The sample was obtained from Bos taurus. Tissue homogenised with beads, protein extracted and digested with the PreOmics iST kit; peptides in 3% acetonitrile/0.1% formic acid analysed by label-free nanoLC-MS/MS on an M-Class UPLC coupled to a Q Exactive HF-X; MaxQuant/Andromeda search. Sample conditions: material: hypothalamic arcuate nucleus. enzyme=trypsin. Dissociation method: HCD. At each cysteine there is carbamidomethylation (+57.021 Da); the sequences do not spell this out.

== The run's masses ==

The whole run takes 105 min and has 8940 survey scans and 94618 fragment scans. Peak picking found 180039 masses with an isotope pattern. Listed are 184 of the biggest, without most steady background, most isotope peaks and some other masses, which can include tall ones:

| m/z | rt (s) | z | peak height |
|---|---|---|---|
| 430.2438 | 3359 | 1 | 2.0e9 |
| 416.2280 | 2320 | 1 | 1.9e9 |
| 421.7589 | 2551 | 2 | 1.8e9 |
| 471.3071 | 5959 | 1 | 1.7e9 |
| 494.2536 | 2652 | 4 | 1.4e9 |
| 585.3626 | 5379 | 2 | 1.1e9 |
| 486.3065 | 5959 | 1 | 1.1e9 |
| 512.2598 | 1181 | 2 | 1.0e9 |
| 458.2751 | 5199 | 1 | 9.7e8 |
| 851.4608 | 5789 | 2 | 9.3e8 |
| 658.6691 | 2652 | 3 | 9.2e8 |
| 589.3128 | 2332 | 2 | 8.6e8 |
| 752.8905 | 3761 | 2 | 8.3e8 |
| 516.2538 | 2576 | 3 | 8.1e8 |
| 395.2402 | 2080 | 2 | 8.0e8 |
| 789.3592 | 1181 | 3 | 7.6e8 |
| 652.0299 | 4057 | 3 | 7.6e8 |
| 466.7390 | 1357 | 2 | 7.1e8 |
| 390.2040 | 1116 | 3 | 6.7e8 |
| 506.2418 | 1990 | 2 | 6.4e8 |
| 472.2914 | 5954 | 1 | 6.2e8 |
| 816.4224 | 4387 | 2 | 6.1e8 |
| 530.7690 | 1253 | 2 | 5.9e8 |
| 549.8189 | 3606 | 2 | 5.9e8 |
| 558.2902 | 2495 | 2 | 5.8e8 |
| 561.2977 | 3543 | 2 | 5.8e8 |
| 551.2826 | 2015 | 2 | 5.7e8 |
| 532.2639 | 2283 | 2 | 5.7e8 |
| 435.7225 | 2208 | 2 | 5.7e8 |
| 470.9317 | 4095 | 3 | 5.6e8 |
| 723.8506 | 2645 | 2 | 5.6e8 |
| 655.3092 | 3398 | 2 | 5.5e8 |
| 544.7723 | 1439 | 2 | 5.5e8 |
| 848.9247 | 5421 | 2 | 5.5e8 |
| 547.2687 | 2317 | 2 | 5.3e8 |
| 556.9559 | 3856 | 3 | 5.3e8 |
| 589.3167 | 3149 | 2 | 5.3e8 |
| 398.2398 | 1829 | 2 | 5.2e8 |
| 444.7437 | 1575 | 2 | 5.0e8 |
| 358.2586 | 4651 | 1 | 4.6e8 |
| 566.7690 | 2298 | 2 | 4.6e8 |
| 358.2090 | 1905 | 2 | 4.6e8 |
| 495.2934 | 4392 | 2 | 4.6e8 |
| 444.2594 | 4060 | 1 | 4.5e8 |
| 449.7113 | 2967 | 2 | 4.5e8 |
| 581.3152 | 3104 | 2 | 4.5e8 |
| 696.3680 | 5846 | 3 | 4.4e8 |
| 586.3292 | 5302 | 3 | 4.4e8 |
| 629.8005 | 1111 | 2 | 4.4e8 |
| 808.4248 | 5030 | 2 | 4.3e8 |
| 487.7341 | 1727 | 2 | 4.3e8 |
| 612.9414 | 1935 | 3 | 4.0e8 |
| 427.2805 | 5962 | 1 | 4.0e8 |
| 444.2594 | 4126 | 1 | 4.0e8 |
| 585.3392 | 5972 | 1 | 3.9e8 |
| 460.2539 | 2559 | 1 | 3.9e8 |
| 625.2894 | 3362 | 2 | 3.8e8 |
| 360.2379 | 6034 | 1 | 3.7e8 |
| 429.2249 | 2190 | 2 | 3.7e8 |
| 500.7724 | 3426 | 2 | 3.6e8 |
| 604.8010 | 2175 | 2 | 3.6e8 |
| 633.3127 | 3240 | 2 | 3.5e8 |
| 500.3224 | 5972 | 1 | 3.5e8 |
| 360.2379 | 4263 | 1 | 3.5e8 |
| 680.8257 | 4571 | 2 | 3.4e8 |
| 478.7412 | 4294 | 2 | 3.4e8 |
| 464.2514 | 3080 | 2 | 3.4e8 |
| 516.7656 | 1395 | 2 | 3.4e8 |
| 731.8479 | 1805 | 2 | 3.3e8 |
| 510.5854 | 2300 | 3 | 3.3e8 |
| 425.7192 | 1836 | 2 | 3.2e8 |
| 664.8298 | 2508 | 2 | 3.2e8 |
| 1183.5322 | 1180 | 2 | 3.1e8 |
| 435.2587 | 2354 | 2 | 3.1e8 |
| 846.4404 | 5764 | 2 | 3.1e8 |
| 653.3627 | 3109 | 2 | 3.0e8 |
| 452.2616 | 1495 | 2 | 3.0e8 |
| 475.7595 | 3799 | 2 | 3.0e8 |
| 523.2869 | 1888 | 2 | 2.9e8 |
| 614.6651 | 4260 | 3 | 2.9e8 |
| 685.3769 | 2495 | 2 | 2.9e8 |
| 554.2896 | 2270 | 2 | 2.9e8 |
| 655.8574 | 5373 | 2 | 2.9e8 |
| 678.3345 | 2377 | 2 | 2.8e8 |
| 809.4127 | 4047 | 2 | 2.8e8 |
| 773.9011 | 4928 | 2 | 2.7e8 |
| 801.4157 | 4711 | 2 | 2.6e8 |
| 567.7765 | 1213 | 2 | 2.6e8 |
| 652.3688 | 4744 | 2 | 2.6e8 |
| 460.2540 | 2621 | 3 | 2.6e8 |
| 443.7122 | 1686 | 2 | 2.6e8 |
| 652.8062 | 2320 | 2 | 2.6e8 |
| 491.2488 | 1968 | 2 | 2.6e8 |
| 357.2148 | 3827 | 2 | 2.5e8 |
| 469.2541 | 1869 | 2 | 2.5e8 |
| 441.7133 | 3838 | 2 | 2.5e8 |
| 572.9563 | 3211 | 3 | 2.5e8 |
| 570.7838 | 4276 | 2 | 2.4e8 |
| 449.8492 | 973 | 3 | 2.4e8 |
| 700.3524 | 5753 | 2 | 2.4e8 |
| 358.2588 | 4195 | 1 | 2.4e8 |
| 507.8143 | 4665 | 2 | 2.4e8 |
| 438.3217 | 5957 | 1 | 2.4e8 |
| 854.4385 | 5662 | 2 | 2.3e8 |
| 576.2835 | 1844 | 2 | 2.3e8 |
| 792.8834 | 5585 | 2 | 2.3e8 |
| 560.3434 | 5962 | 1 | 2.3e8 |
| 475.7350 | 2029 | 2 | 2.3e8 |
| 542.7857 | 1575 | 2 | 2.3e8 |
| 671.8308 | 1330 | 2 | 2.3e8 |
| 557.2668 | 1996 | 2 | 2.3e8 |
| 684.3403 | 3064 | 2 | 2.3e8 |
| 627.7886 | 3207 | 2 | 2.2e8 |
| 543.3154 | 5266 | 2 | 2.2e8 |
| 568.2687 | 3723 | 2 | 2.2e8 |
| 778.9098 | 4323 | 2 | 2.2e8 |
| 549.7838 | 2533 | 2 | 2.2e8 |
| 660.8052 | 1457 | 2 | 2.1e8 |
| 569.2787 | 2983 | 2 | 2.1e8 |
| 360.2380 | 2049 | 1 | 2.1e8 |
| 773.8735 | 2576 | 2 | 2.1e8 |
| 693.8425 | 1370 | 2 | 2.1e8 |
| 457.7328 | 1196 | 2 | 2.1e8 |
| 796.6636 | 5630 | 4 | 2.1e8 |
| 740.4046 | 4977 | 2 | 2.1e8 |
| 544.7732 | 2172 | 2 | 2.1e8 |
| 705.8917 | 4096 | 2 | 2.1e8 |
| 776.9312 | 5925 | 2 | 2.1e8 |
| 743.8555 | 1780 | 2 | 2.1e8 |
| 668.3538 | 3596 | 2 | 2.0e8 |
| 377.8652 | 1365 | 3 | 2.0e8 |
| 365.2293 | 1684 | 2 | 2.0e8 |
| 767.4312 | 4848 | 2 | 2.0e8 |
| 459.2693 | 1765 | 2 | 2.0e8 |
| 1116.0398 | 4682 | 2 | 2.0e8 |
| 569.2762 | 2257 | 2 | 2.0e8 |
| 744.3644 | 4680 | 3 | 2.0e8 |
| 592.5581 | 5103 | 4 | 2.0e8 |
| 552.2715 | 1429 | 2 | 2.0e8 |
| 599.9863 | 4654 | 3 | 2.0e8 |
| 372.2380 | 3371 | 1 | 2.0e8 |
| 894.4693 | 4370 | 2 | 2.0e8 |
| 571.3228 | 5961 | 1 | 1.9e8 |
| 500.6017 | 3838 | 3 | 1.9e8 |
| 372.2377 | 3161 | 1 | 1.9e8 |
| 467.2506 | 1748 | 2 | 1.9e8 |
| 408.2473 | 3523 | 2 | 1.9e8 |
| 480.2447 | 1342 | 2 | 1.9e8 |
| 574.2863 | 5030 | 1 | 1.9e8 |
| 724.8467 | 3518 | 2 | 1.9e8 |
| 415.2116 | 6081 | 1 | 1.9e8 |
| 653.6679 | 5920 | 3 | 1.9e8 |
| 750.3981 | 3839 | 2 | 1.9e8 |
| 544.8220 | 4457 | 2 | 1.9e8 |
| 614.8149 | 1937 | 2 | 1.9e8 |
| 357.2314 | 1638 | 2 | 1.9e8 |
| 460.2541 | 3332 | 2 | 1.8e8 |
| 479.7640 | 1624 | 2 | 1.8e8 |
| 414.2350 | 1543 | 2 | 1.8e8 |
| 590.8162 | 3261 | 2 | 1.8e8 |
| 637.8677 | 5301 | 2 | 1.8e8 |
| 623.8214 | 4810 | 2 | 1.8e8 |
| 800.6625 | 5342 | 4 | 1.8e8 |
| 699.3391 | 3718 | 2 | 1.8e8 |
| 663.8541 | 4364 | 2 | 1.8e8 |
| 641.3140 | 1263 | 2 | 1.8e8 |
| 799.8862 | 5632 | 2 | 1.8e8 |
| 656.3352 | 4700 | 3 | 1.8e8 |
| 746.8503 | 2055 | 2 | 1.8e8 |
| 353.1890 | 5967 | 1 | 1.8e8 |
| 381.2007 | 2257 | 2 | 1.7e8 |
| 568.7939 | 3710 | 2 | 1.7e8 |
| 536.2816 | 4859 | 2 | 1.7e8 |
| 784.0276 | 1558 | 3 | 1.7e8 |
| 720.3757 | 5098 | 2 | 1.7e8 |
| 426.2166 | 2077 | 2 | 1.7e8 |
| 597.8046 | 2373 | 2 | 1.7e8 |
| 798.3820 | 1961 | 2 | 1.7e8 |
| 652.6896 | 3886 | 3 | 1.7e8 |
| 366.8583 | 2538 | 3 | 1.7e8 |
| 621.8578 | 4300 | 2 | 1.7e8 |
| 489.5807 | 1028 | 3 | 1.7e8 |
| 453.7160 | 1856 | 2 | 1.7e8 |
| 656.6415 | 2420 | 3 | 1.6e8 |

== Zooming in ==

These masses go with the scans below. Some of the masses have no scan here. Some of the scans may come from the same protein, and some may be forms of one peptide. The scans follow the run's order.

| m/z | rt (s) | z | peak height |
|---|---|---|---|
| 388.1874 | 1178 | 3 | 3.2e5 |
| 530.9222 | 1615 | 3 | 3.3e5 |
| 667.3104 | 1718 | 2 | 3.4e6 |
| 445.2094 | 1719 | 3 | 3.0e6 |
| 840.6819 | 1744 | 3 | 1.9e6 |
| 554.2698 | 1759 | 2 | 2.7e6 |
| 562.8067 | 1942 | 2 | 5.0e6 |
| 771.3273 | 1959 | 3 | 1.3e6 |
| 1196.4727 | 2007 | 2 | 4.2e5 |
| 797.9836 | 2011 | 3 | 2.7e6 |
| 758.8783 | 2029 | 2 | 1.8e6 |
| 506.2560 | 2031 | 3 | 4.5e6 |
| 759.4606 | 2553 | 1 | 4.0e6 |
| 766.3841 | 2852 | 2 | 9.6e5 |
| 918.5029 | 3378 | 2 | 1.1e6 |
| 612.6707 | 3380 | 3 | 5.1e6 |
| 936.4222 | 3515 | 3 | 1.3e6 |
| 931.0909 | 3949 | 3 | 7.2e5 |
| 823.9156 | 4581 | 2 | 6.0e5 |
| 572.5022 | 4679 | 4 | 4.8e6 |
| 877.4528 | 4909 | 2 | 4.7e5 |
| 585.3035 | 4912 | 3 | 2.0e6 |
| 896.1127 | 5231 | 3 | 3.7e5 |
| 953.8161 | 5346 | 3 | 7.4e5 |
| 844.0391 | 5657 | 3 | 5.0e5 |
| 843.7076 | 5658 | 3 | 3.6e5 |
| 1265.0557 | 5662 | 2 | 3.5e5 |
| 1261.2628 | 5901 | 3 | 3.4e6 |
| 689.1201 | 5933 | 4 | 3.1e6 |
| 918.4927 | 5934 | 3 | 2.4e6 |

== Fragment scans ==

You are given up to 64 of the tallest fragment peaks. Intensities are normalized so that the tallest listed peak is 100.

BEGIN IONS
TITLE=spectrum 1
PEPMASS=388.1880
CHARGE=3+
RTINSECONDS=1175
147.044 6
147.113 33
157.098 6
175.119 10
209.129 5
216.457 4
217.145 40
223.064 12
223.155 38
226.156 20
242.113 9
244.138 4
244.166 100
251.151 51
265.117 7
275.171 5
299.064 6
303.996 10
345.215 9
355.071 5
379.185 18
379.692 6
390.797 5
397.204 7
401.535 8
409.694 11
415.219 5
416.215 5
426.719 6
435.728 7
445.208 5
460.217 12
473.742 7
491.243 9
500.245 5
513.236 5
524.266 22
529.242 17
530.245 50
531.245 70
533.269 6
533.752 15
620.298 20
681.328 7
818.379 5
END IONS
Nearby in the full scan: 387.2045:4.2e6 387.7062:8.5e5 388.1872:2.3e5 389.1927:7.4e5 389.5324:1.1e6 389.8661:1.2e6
Proposed sequence: YELHSETQR, 0.90
From: Laminin subunit alpha-5 (LAMA5, A0A3Q1MA79)
Fragment annotation: 175.119 y1, 533.269 y4, 620.298 y5, 379.185 y6^2, 435.728 y7^2, 500.245 y8^2, 426.719 y7-H2O^2, 491.243 y8-H2O^2, 265.117 a2

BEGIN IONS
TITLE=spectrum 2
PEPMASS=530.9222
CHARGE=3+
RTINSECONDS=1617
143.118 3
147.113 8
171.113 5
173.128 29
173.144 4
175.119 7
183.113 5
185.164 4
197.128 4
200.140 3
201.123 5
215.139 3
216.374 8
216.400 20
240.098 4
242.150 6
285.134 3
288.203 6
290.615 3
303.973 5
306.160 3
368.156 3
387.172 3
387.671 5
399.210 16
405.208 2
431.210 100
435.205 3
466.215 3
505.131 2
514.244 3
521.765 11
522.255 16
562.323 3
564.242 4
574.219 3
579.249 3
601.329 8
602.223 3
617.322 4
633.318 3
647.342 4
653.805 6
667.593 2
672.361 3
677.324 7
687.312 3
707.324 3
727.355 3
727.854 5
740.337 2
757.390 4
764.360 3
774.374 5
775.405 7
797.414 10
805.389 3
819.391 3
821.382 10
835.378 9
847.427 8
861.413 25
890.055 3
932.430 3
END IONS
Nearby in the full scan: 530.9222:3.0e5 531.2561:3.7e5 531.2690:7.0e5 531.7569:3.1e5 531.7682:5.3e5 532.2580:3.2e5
Proposed sequence: HFSDSLEQTNREK, 0.90
From: Reticulon (RTN4, F1N405)
Fragment annotation: 147.113 y1, 647.342 y5, 775.405 y6, 653.805 y11^2, 727.355 y12^2, 285.134 b2, 574.219 b5, 687.312 b6, 757.390 y6-H2O, 727.854 y12^2 iso1

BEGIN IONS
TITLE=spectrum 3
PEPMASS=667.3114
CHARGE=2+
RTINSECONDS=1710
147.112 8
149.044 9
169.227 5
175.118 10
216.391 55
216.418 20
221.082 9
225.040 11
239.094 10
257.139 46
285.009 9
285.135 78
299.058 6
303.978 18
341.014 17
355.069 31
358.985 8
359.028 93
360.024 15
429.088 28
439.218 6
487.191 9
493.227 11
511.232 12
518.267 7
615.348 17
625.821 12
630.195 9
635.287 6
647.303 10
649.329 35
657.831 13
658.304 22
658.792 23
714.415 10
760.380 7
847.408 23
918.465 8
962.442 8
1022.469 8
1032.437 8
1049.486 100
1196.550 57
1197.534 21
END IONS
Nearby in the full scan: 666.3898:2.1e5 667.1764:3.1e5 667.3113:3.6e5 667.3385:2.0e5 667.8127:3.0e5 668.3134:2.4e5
Proposed sequence: HFSDSLEQTNR, 0.99
From: Reticulon (RTN4, F1N405)
Fragment annotation: 175.118 y1, 518.267 y4, 647.303 y5, 760.380 y6, 962.442 y8, 1049.486 y9, 1196.550 y10, 285.135 b2, 487.191 b4, 257.139 a2, 658.304 parent-H2O^2, 658.792 parent-NH3^2

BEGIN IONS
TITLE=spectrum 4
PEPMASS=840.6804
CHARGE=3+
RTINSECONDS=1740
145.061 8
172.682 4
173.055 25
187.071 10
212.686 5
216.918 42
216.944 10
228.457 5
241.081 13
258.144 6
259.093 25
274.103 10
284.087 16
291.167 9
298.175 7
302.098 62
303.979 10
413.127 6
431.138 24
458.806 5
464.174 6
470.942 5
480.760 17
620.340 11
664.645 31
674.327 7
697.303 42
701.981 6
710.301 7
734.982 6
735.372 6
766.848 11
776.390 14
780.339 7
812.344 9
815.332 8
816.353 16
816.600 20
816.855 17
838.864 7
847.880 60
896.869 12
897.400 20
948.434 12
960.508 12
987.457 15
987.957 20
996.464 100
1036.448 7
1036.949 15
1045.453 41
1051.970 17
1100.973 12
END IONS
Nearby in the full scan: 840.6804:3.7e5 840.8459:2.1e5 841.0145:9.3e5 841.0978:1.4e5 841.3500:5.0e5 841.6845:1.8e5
Proposed sequence: DGEEPTVYS(ph)DEEEPKDESTRK, 0.98
From: a variant or close relative of Membrane-associated progesterone receptor component 1 (PGRMC1, Q17QC0)
Fragment annotation: 620.340 y5, 735.372 y6, 960.508 y8, 480.760 y8^2, 674.327 y11^2, 815.332 y13^2, 896.869 y14^2, 1045.453 y17^2, 173.055 b2, 302.098 b3, 431.138 b4, 847.880 y14-H3PO4^2, 897.400 y15-H3PO4^2, 996.464 y17-H3PO4^2, 1036.448 y17-H2O^2, 1036.949 y17-NH3^2, 1100.973 y18-H2O^2, 284.087 b3-H2O, 413.127 b4-H2O, 710.301 b7-H2O, 145.061 a2, 274.103 a3, 187.071 GE internal, 241.081 EE-H2O internal, 259.093 EE internal, 298.175 PTV internal

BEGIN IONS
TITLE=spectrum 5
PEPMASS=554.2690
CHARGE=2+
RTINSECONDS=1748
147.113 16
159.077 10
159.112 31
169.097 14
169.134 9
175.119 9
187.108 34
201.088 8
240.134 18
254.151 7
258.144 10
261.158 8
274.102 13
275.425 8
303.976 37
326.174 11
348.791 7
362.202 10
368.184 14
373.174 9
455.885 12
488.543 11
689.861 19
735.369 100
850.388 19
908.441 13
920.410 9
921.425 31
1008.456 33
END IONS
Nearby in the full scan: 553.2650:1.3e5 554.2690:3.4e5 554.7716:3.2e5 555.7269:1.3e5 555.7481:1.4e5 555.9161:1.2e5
Proposed sequence: VSADPEFSQK, 0.99
From: Uncharacterized protein (LOC782391, G3N1E7)
Fragment annotation: 147.113 y1, 362.202 y3, 735.369 y6, 368.184 y6^2, 850.388 y7, 921.425 y8, 1008.456 y9, 187.108 b2, 258.144 b3, 373.174 b4, 169.097 b2-H2O, 240.134 b3-H2O, 159.112 a2, 159.077 SA internal, 274.102 SAD internal

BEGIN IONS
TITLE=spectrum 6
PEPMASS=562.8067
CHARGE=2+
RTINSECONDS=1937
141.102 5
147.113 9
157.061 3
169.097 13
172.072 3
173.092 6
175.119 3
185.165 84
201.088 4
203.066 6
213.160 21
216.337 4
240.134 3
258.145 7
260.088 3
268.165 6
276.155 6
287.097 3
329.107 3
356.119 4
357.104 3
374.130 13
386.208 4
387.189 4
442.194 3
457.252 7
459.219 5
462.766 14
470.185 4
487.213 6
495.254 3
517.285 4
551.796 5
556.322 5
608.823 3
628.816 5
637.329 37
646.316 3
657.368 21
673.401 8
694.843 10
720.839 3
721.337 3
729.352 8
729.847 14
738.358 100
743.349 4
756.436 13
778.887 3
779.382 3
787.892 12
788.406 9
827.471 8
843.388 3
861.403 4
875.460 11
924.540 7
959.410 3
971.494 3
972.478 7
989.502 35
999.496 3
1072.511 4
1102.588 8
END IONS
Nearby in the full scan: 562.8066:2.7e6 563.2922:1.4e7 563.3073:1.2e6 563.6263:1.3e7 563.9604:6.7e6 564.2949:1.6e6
Proposed sequence: AEPAVTVANPR, 0.90
From: Reticulon (RTN4, F1N405)
Fragment annotation: 175.119 y1, 457.252 y4, 556.322 y5, 657.368 y6, 756.436 y7, 827.471 y8, 462.766 y9^2, 201.088 b2, 173.092 a2
Probable second peptide in the scan: LVSDGNINSDRIQEK (3+, m/z 563.29): 147.113 y1, 213.160 b2, 276.155 y2, 673.401 y5, 875.460 y7, 989.502 y8, 1102.588 y9

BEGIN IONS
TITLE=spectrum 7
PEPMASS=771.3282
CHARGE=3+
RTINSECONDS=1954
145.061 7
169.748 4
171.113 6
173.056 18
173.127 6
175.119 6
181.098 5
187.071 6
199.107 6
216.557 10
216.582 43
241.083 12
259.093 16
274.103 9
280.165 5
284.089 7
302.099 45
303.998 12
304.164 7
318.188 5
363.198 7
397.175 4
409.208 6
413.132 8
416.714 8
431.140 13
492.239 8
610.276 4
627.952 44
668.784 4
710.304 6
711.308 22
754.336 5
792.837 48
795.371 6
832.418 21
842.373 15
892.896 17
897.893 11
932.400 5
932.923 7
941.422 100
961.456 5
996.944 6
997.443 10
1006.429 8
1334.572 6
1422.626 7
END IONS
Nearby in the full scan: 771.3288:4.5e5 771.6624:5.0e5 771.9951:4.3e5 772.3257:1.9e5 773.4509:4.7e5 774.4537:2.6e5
Relative to scan 4, the neutral mass is about 208.06 Da lighter. The peaks in common include scan 4's b2, b3 and b4. Shifted by that mass, divided by the ion's charge: scan 4's y13^2 to 711.308 (y12^2 here), y14^2 to 792.837 (y13^2 here), y17^2 to 941.422 (y16^2 here).
Proposed sequence: DGEEPTVYSDEEEPKDESTR, 0.99
From: a variant or close relative of Membrane-associated progesterone receptor component 1 (PGRMC1, Q17QC0)
Fragment annotation: 175.119 y1, 363.198 y3, 492.239 y4, 832.418 y7, 416.714 y7^2, 961.456 y8, 610.276 y10^2, 1334.572 y11, 711.308 y12^2, 792.837 y13^2, 842.373 y14^2, 892.896 y15^2, 941.422 y16^2, 173.056 b2, 302.099 b3, 431.140 b4, 996.944 y17-H2O^2, 284.089 b3-H2O, 413.132 b4-H2O, 710.304 b7-H2O, 145.061 a2, 274.103 a3, 171.113 PT-CO internal, 181.098 PT-H2O internal, 187.071 GE internal, 199.107 PT internal, 241.083 EE-H2O internal, 259.093 EE internal, 997.443 y17-H2O^2 iso1

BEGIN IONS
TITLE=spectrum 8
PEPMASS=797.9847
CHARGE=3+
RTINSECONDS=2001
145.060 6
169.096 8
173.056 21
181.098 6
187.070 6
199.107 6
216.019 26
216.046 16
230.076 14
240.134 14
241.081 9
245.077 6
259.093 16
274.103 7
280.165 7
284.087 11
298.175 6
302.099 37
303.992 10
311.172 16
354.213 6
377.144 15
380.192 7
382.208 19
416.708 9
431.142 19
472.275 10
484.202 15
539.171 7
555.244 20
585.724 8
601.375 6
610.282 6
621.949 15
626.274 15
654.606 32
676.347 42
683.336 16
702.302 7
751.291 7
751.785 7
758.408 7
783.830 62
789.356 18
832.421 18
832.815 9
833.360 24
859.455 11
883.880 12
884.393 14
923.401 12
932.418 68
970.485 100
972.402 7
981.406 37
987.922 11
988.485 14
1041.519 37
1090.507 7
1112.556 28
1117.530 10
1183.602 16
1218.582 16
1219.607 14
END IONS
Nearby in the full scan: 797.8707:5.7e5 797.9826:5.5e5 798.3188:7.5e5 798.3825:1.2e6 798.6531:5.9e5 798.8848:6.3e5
Compared with scan 7, this peptide measures about 79.97 Da heavier. Recurring here: that scan's b2, b3, b4, y7, y7^2 and y10^2. Shifted by that mass, divided by the ion's charge: scan 7's y12^2 to 751.291, y13^2 to 832.815, y16^2 to 981.406.
Proposed sequence: DGEEPTVYS(ph)DEEEPKDESTR, 0.98
From: a variant or close relative of Membrane-associated progesterone receptor component 1 (PGRMC1, Q17QC0)
Fragment annotation: 832.421 y7, 416.708 y7^2, 1090.507 y9, 610.282 y10^2, 751.291 y12^2, 832.815 y13^2, 981.406 y16^2, 173.056 b2, 302.099 b3, 431.142 b4, 702.302 y12-H3PO4^2, 783.830 y13-H3PO4^2, 833.360 y14-H3PO4^2, 883.880 y15-H3PO4^2, 932.418 y16-H3PO4^2, 972.402 y16-H2O^2, 284.087 b3-H2O, 145.060 a2, 274.103 a3, 280.165 PTV-H2O internal, 298.175 PTV internal

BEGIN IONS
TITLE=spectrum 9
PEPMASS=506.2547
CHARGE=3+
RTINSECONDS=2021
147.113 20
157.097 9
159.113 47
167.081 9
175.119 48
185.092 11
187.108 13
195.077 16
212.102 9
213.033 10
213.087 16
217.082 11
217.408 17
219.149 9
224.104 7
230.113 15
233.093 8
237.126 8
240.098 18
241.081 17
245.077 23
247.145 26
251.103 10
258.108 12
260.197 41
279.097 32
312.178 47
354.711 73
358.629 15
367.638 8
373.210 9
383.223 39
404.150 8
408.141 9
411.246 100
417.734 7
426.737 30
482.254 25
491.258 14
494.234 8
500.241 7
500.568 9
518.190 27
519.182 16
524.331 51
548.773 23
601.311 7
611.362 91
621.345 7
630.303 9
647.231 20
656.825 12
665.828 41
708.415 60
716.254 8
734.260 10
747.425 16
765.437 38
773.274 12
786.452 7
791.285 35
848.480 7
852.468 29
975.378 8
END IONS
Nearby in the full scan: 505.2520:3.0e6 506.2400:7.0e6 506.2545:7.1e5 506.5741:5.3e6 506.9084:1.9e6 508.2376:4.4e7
Proposed sequence: SVEEEDRVLSPEK, 0.90
From: Reticulon (RTN4, F1N405)
Fragment annotation: 147.113 y1, 373.210 y3, 601.311 y10^2, 665.828 y11^2, 187.108 b2, 656.825 y11-H2O^2, 159.113 a2
Probable second peptide in the scan: QEYDESGPSIVHR (3+, m/z 506.24): 175.119 y1, 258.108 b2, 312.178 y2, 411.246 y3, 524.331 y4, 611.362 y5, 708.415 y6, 765.437 y7, 852.468 y8

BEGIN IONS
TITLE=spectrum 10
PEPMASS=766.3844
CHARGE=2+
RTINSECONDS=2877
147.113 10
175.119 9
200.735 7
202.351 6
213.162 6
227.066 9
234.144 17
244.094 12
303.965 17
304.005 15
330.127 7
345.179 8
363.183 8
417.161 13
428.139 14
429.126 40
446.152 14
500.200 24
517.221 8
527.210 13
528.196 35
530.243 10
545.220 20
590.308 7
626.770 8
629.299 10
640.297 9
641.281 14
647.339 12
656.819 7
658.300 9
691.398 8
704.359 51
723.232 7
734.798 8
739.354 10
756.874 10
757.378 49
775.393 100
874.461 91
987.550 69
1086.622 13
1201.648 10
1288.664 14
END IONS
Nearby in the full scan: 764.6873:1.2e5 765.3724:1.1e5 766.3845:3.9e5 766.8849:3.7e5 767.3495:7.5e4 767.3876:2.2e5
Proposed sequence: QDSDVLVAGGNIESK, 0.99
From: Reticulon (RTN4, F1N405)
Fragment annotation: 147.113 y1, 234.144 y2, 363.183 y3, 590.308 y5, 647.339 y6, 704.359 y7, 775.393 y8, 874.461 y9, 987.550 y10, 1086.622 y11, 1201.648 y12, 1288.664 y13, 244.094 b2, 446.152 b4, 545.220 b5, 658.300 b6, 757.378 b7, 345.179 y3-H2O, 227.066 b2-NH3, 428.139 b4-H2O, 429.126 b4-NH3, 527.210 b5-H2O, 528.196 b5-NH3, 640.297 b6-H2O, 641.281 b6-NH3, 739.354 b7-H2O, 517.221 a5, 213.162 VL internal, 417.161 DSDV internal

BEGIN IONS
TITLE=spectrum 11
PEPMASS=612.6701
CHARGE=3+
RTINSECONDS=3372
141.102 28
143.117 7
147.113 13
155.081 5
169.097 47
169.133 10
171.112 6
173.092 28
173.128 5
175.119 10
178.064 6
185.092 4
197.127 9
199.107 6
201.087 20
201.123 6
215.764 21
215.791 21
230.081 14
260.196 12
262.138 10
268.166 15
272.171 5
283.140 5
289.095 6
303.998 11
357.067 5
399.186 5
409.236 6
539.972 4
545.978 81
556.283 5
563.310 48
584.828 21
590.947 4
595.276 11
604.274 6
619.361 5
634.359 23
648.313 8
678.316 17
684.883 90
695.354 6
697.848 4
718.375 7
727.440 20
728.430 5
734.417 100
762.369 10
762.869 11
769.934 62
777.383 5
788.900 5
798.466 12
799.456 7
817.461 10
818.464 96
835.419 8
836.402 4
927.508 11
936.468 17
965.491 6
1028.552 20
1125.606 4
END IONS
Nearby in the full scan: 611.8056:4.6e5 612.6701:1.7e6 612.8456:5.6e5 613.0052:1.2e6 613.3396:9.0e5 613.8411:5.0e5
Relative to scan 6, the neutral mass is about 711.39 Da heavier. Shared peaks include scan 6's b2 and y1. Shifted by that mass, divided by the ion's charge: that scan's y9^2 to 818.464 (y15^2 here).
Proposed sequence: AEPAVTVANPRDEIVVR, 0.90
From: Reticulon (RTN4, F1N405)
Fragment annotation: 175.119 y1, 584.828 y10^2, 634.359 y11^2, 684.883 y12^2, 734.417 y13^2, 769.934 y14^2, 818.464 y15^2, 545.978 y15^3, 201.087 b2, 173.092 a2, 141.102 PA-CO internal, 143.117 AV-CO internal, 169.097 PA internal, 171.112 AV internal, 173.128 VT-CO internal, 201.123 VT internal, 268.166 PAV internal, 283.140 ANP internal

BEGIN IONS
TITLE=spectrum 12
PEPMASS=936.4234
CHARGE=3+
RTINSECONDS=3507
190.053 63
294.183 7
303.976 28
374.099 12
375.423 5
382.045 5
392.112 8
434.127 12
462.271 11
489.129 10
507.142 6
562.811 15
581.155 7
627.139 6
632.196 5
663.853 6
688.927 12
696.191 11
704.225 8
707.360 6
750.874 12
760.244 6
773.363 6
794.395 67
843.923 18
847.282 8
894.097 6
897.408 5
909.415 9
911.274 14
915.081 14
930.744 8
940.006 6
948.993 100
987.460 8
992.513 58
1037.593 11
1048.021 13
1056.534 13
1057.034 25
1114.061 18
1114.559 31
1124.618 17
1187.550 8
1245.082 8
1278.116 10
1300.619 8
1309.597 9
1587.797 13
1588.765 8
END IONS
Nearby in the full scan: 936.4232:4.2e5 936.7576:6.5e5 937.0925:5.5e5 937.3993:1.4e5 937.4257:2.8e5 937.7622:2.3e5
Proposed sequence: (ac)-M(ox)EDM(ox)DQSPLVSSSSDSPPRPQPAFK, 0.99
From: Reticulon (RTN4, F1N405)
Fragment annotation: 294.183 y2, 462.271 y4, 1037.593 y9, 1124.618 y10, 562.811 y10^2, 663.853 y12^2, 707.360 y13^2, 750.874 y14^2, 1587.797 y15, 794.395 y15^2, 843.923 y16^2, 948.993 y18^2, 992.513 y19^2, 1056.534 y20^2, 1114.061 y21^2, 1187.550 y22^2, 1245.082 y23^2, 1309.597 y24^2, 190.053 b1, 434.127 b3, 581.155 b4, 696.191 b5, 911.274 b7, 940.006 y18-H2O^2, 1048.021 y20-NH3^2, 1300.619 y24-H2O^2, 760.244 b6-CH4SO, 847.282 b7-CH4SO, 930.744 parent-NH3^3, 374.099 EDM(ox)-H2O internal, 392.112 EDM(ox) internal, 507.142 EDM(ox)D internal, 1057.034 y20^2 iso1, 1114.559 y21^2 iso1

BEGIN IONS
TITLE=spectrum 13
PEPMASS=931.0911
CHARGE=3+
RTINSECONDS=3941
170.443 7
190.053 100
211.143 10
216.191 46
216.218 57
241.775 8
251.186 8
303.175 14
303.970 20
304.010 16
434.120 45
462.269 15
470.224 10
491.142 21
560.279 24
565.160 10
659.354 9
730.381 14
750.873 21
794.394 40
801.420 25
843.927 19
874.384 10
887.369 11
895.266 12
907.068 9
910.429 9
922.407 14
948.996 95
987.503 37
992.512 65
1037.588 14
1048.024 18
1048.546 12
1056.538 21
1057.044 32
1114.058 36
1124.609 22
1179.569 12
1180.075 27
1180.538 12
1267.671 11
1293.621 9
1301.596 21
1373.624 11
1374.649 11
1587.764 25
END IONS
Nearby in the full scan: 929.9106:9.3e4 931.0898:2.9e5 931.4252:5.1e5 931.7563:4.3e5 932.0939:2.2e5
Compared with scan 12, this peptide measures about 16.00 Da lighter. Recurring here: that scan's y14^2, y15, y15^2, y16^2, y18^2, y19^2, y20^2 and y21^2. Shifted by that mass, divided by the ion's charge: scan 12's b4 to 565.160, b7 to 895.266, y22^2 to 1179.569, y24^2 to 1301.596.
Proposed sequence: (ac)-M(ox)EDMDQSPLVSSSSDSPPRPQPAFK, 0.99
From: Reticulon (RTN4, F1N405)
Fragment annotation: 462.269 y4, 1037.588 y9, 1124.609 y10, 750.873 y14^2, 1587.764 y15, 794.394 y15^2, 843.927 y16^2, 948.996 y18^2, 992.512 y19^2, 1056.538 y20^2, 1114.058 y21^2, 1179.569 y22^2, 1301.596 y24^2, 190.053 b1, 434.120 b3, 565.160 b4, 895.266 b7, 1048.024 y20-NH3^2, 211.143 PL internal, 491.142 EDMD internal, 1057.044 y20^2 iso1, 1180.075 y22^2 iso1

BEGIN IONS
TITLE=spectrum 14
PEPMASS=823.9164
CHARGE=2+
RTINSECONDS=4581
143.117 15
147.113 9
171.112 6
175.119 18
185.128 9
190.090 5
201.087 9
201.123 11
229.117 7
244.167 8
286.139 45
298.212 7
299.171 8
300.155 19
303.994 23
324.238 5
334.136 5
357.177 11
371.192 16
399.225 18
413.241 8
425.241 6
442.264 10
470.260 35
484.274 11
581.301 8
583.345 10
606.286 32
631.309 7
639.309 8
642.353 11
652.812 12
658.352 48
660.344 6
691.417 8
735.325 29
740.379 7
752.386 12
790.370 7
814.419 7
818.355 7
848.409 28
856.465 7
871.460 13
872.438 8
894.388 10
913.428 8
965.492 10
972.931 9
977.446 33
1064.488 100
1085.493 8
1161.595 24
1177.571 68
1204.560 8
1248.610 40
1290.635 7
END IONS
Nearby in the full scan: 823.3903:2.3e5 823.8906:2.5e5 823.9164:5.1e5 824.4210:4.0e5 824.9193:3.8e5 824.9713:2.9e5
Proposed sequence: AVDLALSELESQTDR, 0.99
From: Laminin subunit alpha-5 (LAMA5, A0A3Q1MA79)
Fragment annotation: 175.119 y1, 606.286 y5, 735.325 y6, 848.409 y7, 977.446 y8, 1064.488 y9, 1177.571 y10, 1248.610 y11, 171.112 b2, 286.139 b3, 399.225 b4, 470.260 b5, 583.345 b6, 143.117 a2, 442.264 a5, 185.128 LA internal, 201.123 LS internal, 229.117 DL internal, 298.212 LAL internal, 300.155 DLA internal, 413.241 DLAL internal

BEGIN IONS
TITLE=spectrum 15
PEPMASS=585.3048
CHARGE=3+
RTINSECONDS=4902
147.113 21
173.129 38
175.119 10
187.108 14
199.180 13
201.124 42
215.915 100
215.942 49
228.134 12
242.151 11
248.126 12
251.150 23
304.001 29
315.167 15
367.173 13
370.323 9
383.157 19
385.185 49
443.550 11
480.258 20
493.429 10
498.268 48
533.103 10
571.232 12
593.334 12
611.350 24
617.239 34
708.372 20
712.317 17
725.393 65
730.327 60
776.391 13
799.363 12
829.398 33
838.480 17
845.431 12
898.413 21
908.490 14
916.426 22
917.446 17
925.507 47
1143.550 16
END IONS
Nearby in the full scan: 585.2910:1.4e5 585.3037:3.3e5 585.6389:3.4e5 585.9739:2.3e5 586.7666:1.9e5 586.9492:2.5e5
Proposed sequence: DKEEDLVSLNILHTQ, 0.99
From: Reticulon (RTN4, F1N405)
Fragment annotation: 248.126 y2, 385.185 y3, 498.268 y4, 611.350 y5, 725.393 y6, 838.480 y7, 925.507 y8, 617.239 b5, 730.327 b6, 829.398 b7, 916.426 b8, 1143.550 b10, 367.173 y3-H2O, 480.258 y4-H2O, 593.334 y5-H2O, 708.372 y6-NH3, 908.490 y8-NH3, 712.317 b6-H2O, 898.413 b8-H2O, 173.129 SL-CO internal, 187.108 VS internal, 201.124 SL internal, 228.134 LN internal, 251.150 LH internal, 315.167 SLN internal

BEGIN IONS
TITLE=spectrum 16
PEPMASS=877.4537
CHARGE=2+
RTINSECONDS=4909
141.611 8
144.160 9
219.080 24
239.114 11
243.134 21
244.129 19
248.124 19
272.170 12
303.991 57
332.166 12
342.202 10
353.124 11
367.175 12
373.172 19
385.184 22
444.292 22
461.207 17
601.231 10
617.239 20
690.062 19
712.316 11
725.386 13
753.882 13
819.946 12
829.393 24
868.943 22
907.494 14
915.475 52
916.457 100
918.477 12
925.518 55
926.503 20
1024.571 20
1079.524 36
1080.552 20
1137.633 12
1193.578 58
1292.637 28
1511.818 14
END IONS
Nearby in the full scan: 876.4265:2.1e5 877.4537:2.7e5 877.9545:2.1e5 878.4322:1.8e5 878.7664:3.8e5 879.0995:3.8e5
Same neutral mass as scan 15, in a different charge state and at about the same time. The peaks in common include that scan's b5, b7, y2, y3, y6 and y8.
Proposed sequence: DKEEDLVSLNILHTQ, 0.99
From: Reticulon (RTN4, F1N405)
Fragment annotation: 248.124 y2, 385.184 y3, 725.386 y6, 925.518 y8, 1024.571 y9, 819.946 y14^2, 244.129 b2, 373.172 b3, 617.239 b5, 829.393 b7, 753.882 b13^2, 367.175 y3-H2O, 907.494 y8-H2O, 712.316 b6-H2O, 868.943 parent-NH3^2

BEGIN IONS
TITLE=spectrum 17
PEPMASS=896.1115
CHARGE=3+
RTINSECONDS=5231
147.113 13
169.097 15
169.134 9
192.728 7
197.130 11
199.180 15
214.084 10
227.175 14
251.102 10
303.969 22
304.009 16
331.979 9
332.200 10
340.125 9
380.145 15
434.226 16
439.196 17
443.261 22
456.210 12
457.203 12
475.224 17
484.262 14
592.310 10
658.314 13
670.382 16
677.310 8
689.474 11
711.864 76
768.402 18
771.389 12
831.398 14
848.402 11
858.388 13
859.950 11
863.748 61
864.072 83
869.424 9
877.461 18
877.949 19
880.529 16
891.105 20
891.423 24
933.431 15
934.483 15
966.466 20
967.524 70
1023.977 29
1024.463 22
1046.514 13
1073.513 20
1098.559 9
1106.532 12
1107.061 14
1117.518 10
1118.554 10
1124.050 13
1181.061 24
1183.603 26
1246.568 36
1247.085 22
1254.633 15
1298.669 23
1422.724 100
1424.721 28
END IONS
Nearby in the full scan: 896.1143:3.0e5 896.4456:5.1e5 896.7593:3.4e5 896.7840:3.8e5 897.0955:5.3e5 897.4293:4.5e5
Proposed sequence: GSSGSVDETLFALPAASEPVIHSSAEK, 0.90
From: Reticulon (RTN4, F1N405)
Fragment annotation: 147.113 y1, 434.226 y4, 658.314 y6, 771.389 y7, 967.524 y9, 484.262 y9^2, 1183.603 y11, 592.310 y11^2, 1254.633 y12, 1422.724 y14, 711.864 y14^2, 768.402 y15^2, 877.461 y17^2, 933.431 b10, 214.084 b3-H2O, 457.203 b6-H2O, 332.200 LFA internal, 456.210 PAASE internal

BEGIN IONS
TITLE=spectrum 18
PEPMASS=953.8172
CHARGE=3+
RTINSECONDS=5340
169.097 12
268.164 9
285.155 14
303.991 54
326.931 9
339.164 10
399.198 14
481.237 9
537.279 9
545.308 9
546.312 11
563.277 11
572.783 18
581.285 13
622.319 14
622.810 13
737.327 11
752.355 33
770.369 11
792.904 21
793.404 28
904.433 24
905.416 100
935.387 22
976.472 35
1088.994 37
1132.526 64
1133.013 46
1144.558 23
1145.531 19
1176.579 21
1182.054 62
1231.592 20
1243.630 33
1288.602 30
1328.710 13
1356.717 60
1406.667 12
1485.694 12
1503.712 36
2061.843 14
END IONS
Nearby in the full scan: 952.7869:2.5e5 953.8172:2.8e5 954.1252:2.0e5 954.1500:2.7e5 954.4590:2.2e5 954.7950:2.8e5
Proposed sequence: EREYLGDLPAVLPTEGTLPATSN(deam)EASK, 0.80
From: Reticulon (RTN4, F1N405), if the peptide is right
Fragment annotation: 737.327 y7, 905.416 y9, 1176.579 y12, 1406.667 y14, 1503.712 y15, 752.355 y15^2, 976.472 b8, 1144.558 b10, 572.783 b10^2, 1243.630 b11, 622.319 b11^2, 1356.717 b12, 1288.602 y13-NH3, 1485.694 y15-H2O, 1328.710 a12, 169.097 PA internal, 268.164 PAV internal

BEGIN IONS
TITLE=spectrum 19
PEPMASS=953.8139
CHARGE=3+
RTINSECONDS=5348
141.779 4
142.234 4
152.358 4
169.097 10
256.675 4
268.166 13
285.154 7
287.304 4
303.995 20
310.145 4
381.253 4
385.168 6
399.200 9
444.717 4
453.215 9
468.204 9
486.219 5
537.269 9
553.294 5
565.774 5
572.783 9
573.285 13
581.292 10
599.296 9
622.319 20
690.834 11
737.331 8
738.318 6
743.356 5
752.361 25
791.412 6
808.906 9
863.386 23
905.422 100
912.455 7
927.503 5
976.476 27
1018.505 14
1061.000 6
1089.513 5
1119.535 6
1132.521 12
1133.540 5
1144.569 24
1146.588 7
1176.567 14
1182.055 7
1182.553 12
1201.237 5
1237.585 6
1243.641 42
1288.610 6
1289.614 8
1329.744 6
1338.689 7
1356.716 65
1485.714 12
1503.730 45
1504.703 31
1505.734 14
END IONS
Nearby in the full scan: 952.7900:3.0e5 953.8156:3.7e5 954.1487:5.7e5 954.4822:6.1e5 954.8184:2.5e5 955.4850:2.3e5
Proposed sequence: EREYLGDLPAVLPTEGTLPATSN(deam)EASK, 0.80
From: Reticulon (RTN4, F1N405), if the peptide is right
Fragment annotation: 737.331 y7, 905.422 y9, 453.215 y9^2, 1018.505 y10, 1119.535 y11, 1176.567 y12, 1503.730 y15, 752.361 y15^2, 808.906 y16^2, 863.386 b7, 976.476 b8, 537.269 b9^2, 1144.569 b10, 572.783 b10^2, 1243.641 b11, 622.319 b11^2, 1356.716 b12, 1288.610 y13-NH3, 1485.714 y15-H2O, 743.356 y15-H2O^2, 1338.689 b12-H2O, 912.455 b17-H2O^2, 169.097 PA internal, 268.166 PAV internal, 385.168 PTEG internal, 486.219 PTEGT internal, 573.285 b10^2 iso1, 1289.614 y13-NH3 iso1

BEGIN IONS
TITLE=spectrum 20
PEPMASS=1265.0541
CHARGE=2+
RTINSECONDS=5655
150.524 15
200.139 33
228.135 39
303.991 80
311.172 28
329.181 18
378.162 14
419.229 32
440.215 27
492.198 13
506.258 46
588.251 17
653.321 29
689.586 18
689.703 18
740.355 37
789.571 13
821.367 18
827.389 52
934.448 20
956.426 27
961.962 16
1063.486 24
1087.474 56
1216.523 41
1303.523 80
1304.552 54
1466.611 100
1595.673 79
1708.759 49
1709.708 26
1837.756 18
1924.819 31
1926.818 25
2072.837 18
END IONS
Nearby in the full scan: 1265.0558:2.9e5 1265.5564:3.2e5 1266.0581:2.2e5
Proposed sequence: NLTEFSELEYSEMESSFSGSQK, 0.99
From: Reticulon (RTN4, F1N405)
Fragment annotation: 419.229 y4, 506.258 y5, 653.321 y6, 740.355 y7, 827.389 y8, 956.426 y9, 1087.474 y10, 1216.523 y11, 1303.523 y12, 1466.611 y13, 1595.673 y14, 1708.759 y15, 1837.756 y16, 1924.819 y17, 228.135 b2, 329.181 b3, 821.367 b7, 934.448 b8, 1063.486 b9, 311.172 b3-H2O, 440.215 b4-H2O, 200.139 a2

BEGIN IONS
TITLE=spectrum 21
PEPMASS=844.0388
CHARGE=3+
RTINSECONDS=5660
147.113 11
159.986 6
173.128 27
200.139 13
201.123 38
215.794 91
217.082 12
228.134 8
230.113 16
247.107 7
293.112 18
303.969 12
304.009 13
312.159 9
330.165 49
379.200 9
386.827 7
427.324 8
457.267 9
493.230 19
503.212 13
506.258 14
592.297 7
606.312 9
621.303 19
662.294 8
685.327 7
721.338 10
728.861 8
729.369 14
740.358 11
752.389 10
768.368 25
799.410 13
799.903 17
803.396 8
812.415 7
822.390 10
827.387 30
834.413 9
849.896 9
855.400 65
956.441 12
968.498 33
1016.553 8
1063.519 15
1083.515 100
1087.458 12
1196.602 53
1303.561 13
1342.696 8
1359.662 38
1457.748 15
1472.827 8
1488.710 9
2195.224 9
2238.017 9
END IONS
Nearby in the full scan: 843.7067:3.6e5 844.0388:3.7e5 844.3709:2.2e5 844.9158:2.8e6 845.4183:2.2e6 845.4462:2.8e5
Proposed sequence: NLTEFSELEYSEMESSFSGSQK with an M+1 precursor, 0.90
From: Reticulon (RTN4, F1N405)
Fragment annotation: 147.113 y1, 506.258 y5, 740.358 y7, 827.387 y8, 956.441 y9, 1087.458 y10, 1303.561 y12, 228.134 b2, 312.159 b3-NH3, 200.139 a2

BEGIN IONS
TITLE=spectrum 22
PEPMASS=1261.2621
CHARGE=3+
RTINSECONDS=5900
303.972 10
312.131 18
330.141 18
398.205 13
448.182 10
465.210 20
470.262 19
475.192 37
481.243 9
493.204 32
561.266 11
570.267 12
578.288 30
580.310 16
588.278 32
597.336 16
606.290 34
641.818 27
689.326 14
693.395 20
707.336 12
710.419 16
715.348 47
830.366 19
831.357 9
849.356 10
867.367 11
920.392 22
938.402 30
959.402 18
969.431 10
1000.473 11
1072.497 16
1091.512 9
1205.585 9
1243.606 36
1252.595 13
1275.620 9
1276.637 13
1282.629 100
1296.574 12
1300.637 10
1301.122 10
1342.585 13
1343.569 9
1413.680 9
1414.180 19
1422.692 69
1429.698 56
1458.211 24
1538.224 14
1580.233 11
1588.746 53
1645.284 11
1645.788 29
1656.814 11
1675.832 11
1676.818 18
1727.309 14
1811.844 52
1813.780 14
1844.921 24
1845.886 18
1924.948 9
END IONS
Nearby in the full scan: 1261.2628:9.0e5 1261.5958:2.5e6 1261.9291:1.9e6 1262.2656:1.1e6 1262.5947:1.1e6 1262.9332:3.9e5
Proposed sequence: GGSGAYITCAPFNPTTENVSTNIFPLLEDHTSENK, 0.99
From: Reticulon (RTN4, F1N405)
Fragment annotation: 830.366 y7, 959.402 y8, 1072.497 y9, 1282.629 y11, 641.818 y11^2, 1429.698 y12, 1656.814 y14, 1844.921 y16, 1243.606 y22^2, 1300.637 y23^2, 1422.692 y25^2, 1458.211 y26^2, 1538.224 y27^2, 1588.746 y28^2, 1645.284 y29^2, 330.141 b5, 493.204 b6, 606.290 b7, 707.336 b8, 867.367 b9, 938.402 b10, 1296.574 b13, 1413.680 y25-H2O^2, 1414.180 y25-NH3^2, 1580.233 y28-NH3^2, 312.131 b5-H2O, 475.192 b6-H2O, 588.278 b7-H2O, 689.326 b8-H2O, 849.356 b9-H2O, 920.392 b10-H2O, 465.210 a6, 1645.788 y29^2 iso1

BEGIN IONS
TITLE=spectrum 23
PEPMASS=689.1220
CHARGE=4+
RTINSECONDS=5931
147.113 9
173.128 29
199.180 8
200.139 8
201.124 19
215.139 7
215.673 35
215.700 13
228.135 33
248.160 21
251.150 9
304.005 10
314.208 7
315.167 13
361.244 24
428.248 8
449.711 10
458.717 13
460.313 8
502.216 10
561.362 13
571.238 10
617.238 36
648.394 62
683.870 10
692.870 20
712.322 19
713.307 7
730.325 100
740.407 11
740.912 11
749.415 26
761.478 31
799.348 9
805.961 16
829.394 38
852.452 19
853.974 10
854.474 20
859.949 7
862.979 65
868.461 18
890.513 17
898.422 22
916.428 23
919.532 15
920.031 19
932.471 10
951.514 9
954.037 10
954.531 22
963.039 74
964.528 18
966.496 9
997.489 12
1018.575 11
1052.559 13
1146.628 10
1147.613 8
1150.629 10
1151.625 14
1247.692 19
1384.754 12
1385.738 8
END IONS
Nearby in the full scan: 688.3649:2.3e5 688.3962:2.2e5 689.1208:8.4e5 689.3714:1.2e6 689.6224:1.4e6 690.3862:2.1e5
Relative to scan 16, the neutral mass is about 999.57 Da heavier. Recurring here: scan 16's b5 and b7. Moved by the same mass: scan 16's y2 to 1247.692 (y11 here), y3 to 1384.754 (y12 here).
Proposed sequence: DKEEDLVSLNILHTQQELSTVLTK, 0.99
From: Reticulon (RTN4, F1N405)
Fragment annotation: 147.113 y1, 248.160 y2, 361.244 y3, 460.313 y4, 561.362 y5, 648.394 y6, 761.478 y7, 890.513 y8, 1018.575 y9, 1146.628 y10, 1247.692 y11, 1384.754 y12, 692.870 y12^2, 749.415 y13^2, 805.961 y14^2, 862.979 y15^2, 919.532 y16^2, 963.039 y17^2, 502.216 b4, 617.238 b5, 730.325 b6, 829.394 b7, 916.428 b8, 458.717 b8^2, 868.461 b15^2, 932.471 b16^2, 683.870 y12-H2O^2, 740.407 y13-H2O^2, 740.912 y13-NH3^2, 853.974 y15-H2O^2, 854.474 y15-NH3^2, 954.037 y17-H2O^2, 954.531 y17-NH3^2, 712.322 b6-H2O, 713.307 b6-NH3, 898.422 b8-H2O, 449.711 b8-H2O^2, 859.949 b15-NH3^2, 173.128 SL-CO internal, 200.139 LN-CO internal, 201.124 SL internal, 215.139 LT internal, 228.135 LN internal, 251.150 LH internal, 314.208 TVL internal, 315.167 SLN internal, 428.248 SLNI internal, 920.031 y16^2 iso1

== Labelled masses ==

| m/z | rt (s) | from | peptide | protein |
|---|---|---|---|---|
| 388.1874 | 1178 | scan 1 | YELHSETQR | LAMA5 |
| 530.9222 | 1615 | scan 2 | HFSDSLEQTNREK | RTN4 |
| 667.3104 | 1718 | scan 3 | HFSDSLEQTNR | RTN4 |
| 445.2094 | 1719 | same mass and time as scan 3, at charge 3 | HFSDSLEQTNR | RTN4 |
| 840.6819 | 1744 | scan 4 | DGEEPTVYS(ph)DEEEPKDESTRK | a variant or close relative of PGRMC1 |
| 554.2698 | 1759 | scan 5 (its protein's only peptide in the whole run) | VSADPEFSQK | Uncharacterized protein (G3N1E7) (rests on one peptide) |
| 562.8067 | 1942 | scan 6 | AEPAVTVANPR | RTN4 |
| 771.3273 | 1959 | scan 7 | DGEEPTVYSDEEEPKDESTR | a variant or close relative of PGRMC1 |
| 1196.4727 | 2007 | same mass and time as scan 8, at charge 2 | DGEEPTVYS(ph)DEEEPKDESTR | a variant or close relative of PGRMC1 |
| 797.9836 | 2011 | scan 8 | DGEEPTVYS(ph)DEEEPKDESTR | a variant or close relative of PGRMC1 |
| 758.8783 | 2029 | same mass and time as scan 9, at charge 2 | SVEEEDRVLSPEK | RTN4 |
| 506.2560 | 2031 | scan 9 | SVEEEDRVLSPEK | RTN4 |
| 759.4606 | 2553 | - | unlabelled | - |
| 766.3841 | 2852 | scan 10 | QDSDVLVAGGNIESK | RTN4 |
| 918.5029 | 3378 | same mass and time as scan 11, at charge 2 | AEPAVTVANPRDEIVVR | RTN4 |
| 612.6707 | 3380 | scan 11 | AEPAVTVANPRDEIVVR | RTN4 |
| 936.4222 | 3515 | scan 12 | (ac)-M(ox)EDM(ox)DQSPLVSSSSDSPPRPQPAFK | RTN4 |
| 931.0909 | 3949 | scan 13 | (ac)-M(ox)EDMDQSPLVSSSSDSPPRPQPAFK | RTN4 |
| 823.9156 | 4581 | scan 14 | AVDLALSELESQTDR | LAMA5 |
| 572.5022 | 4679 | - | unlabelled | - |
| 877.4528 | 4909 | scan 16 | DKEEDLVSLNILHTQ | RTN4 |
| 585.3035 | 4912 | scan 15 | DKEEDLVSLNILHTQ | RTN4 |
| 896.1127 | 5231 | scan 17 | GSSGSVDETLFALPAASEPVIHSSAEK | RTN4 |
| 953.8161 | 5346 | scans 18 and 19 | EREYLGDLPAVLPTEGTLPATSN(deam)EASK (uncertain) | RTN4, if the peptide is right |
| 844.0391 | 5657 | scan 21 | NLTEFSELEYSEMESSFSGSQK with an M+1 precursor | RTN4 |
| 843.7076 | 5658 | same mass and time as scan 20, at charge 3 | NLTEFSELEYSEMESSFSGSQK | RTN4 |
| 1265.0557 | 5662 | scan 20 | NLTEFSELEYSEMESSFSGSQK | RTN4 |
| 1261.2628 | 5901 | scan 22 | GGSGAYITCAPFNPTTENVSTNIFPLLEDHTSENK | RTN4 |
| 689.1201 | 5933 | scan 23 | DKEEDLVSLNILHTQQELSTVLTK | RTN4 |
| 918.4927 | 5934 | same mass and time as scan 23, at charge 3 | DKEEDLVSLNILHTQQELSTVLTK | RTN4 |

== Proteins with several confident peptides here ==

- Scans 1 and 14: 2 peptides of Laminin subunit alpha-5 (LAMA5, A0A3Q1MA79). These scans cover residues 1704-1712 and 2275-2289 of its 3686 residues.
- Scans 2, 3, 6, 9, 10, 11, 12, 13, 15, 16, 17, 20, 21, 22 and 23: 12 peptides of Reticulon (RTN4, F1N405). These scans cover residues 1-25, 186-212, 295-333, 336-372, 410-424, 433-445 and 465-499 of its 1230 residues. Scans 18 and 19 may belong here too.
- Scans 4, 7 and 8: 2 peptides of Membrane-associated progesterone receptor component 1 (PGRMC1, Q17QC0) or of its close relatives.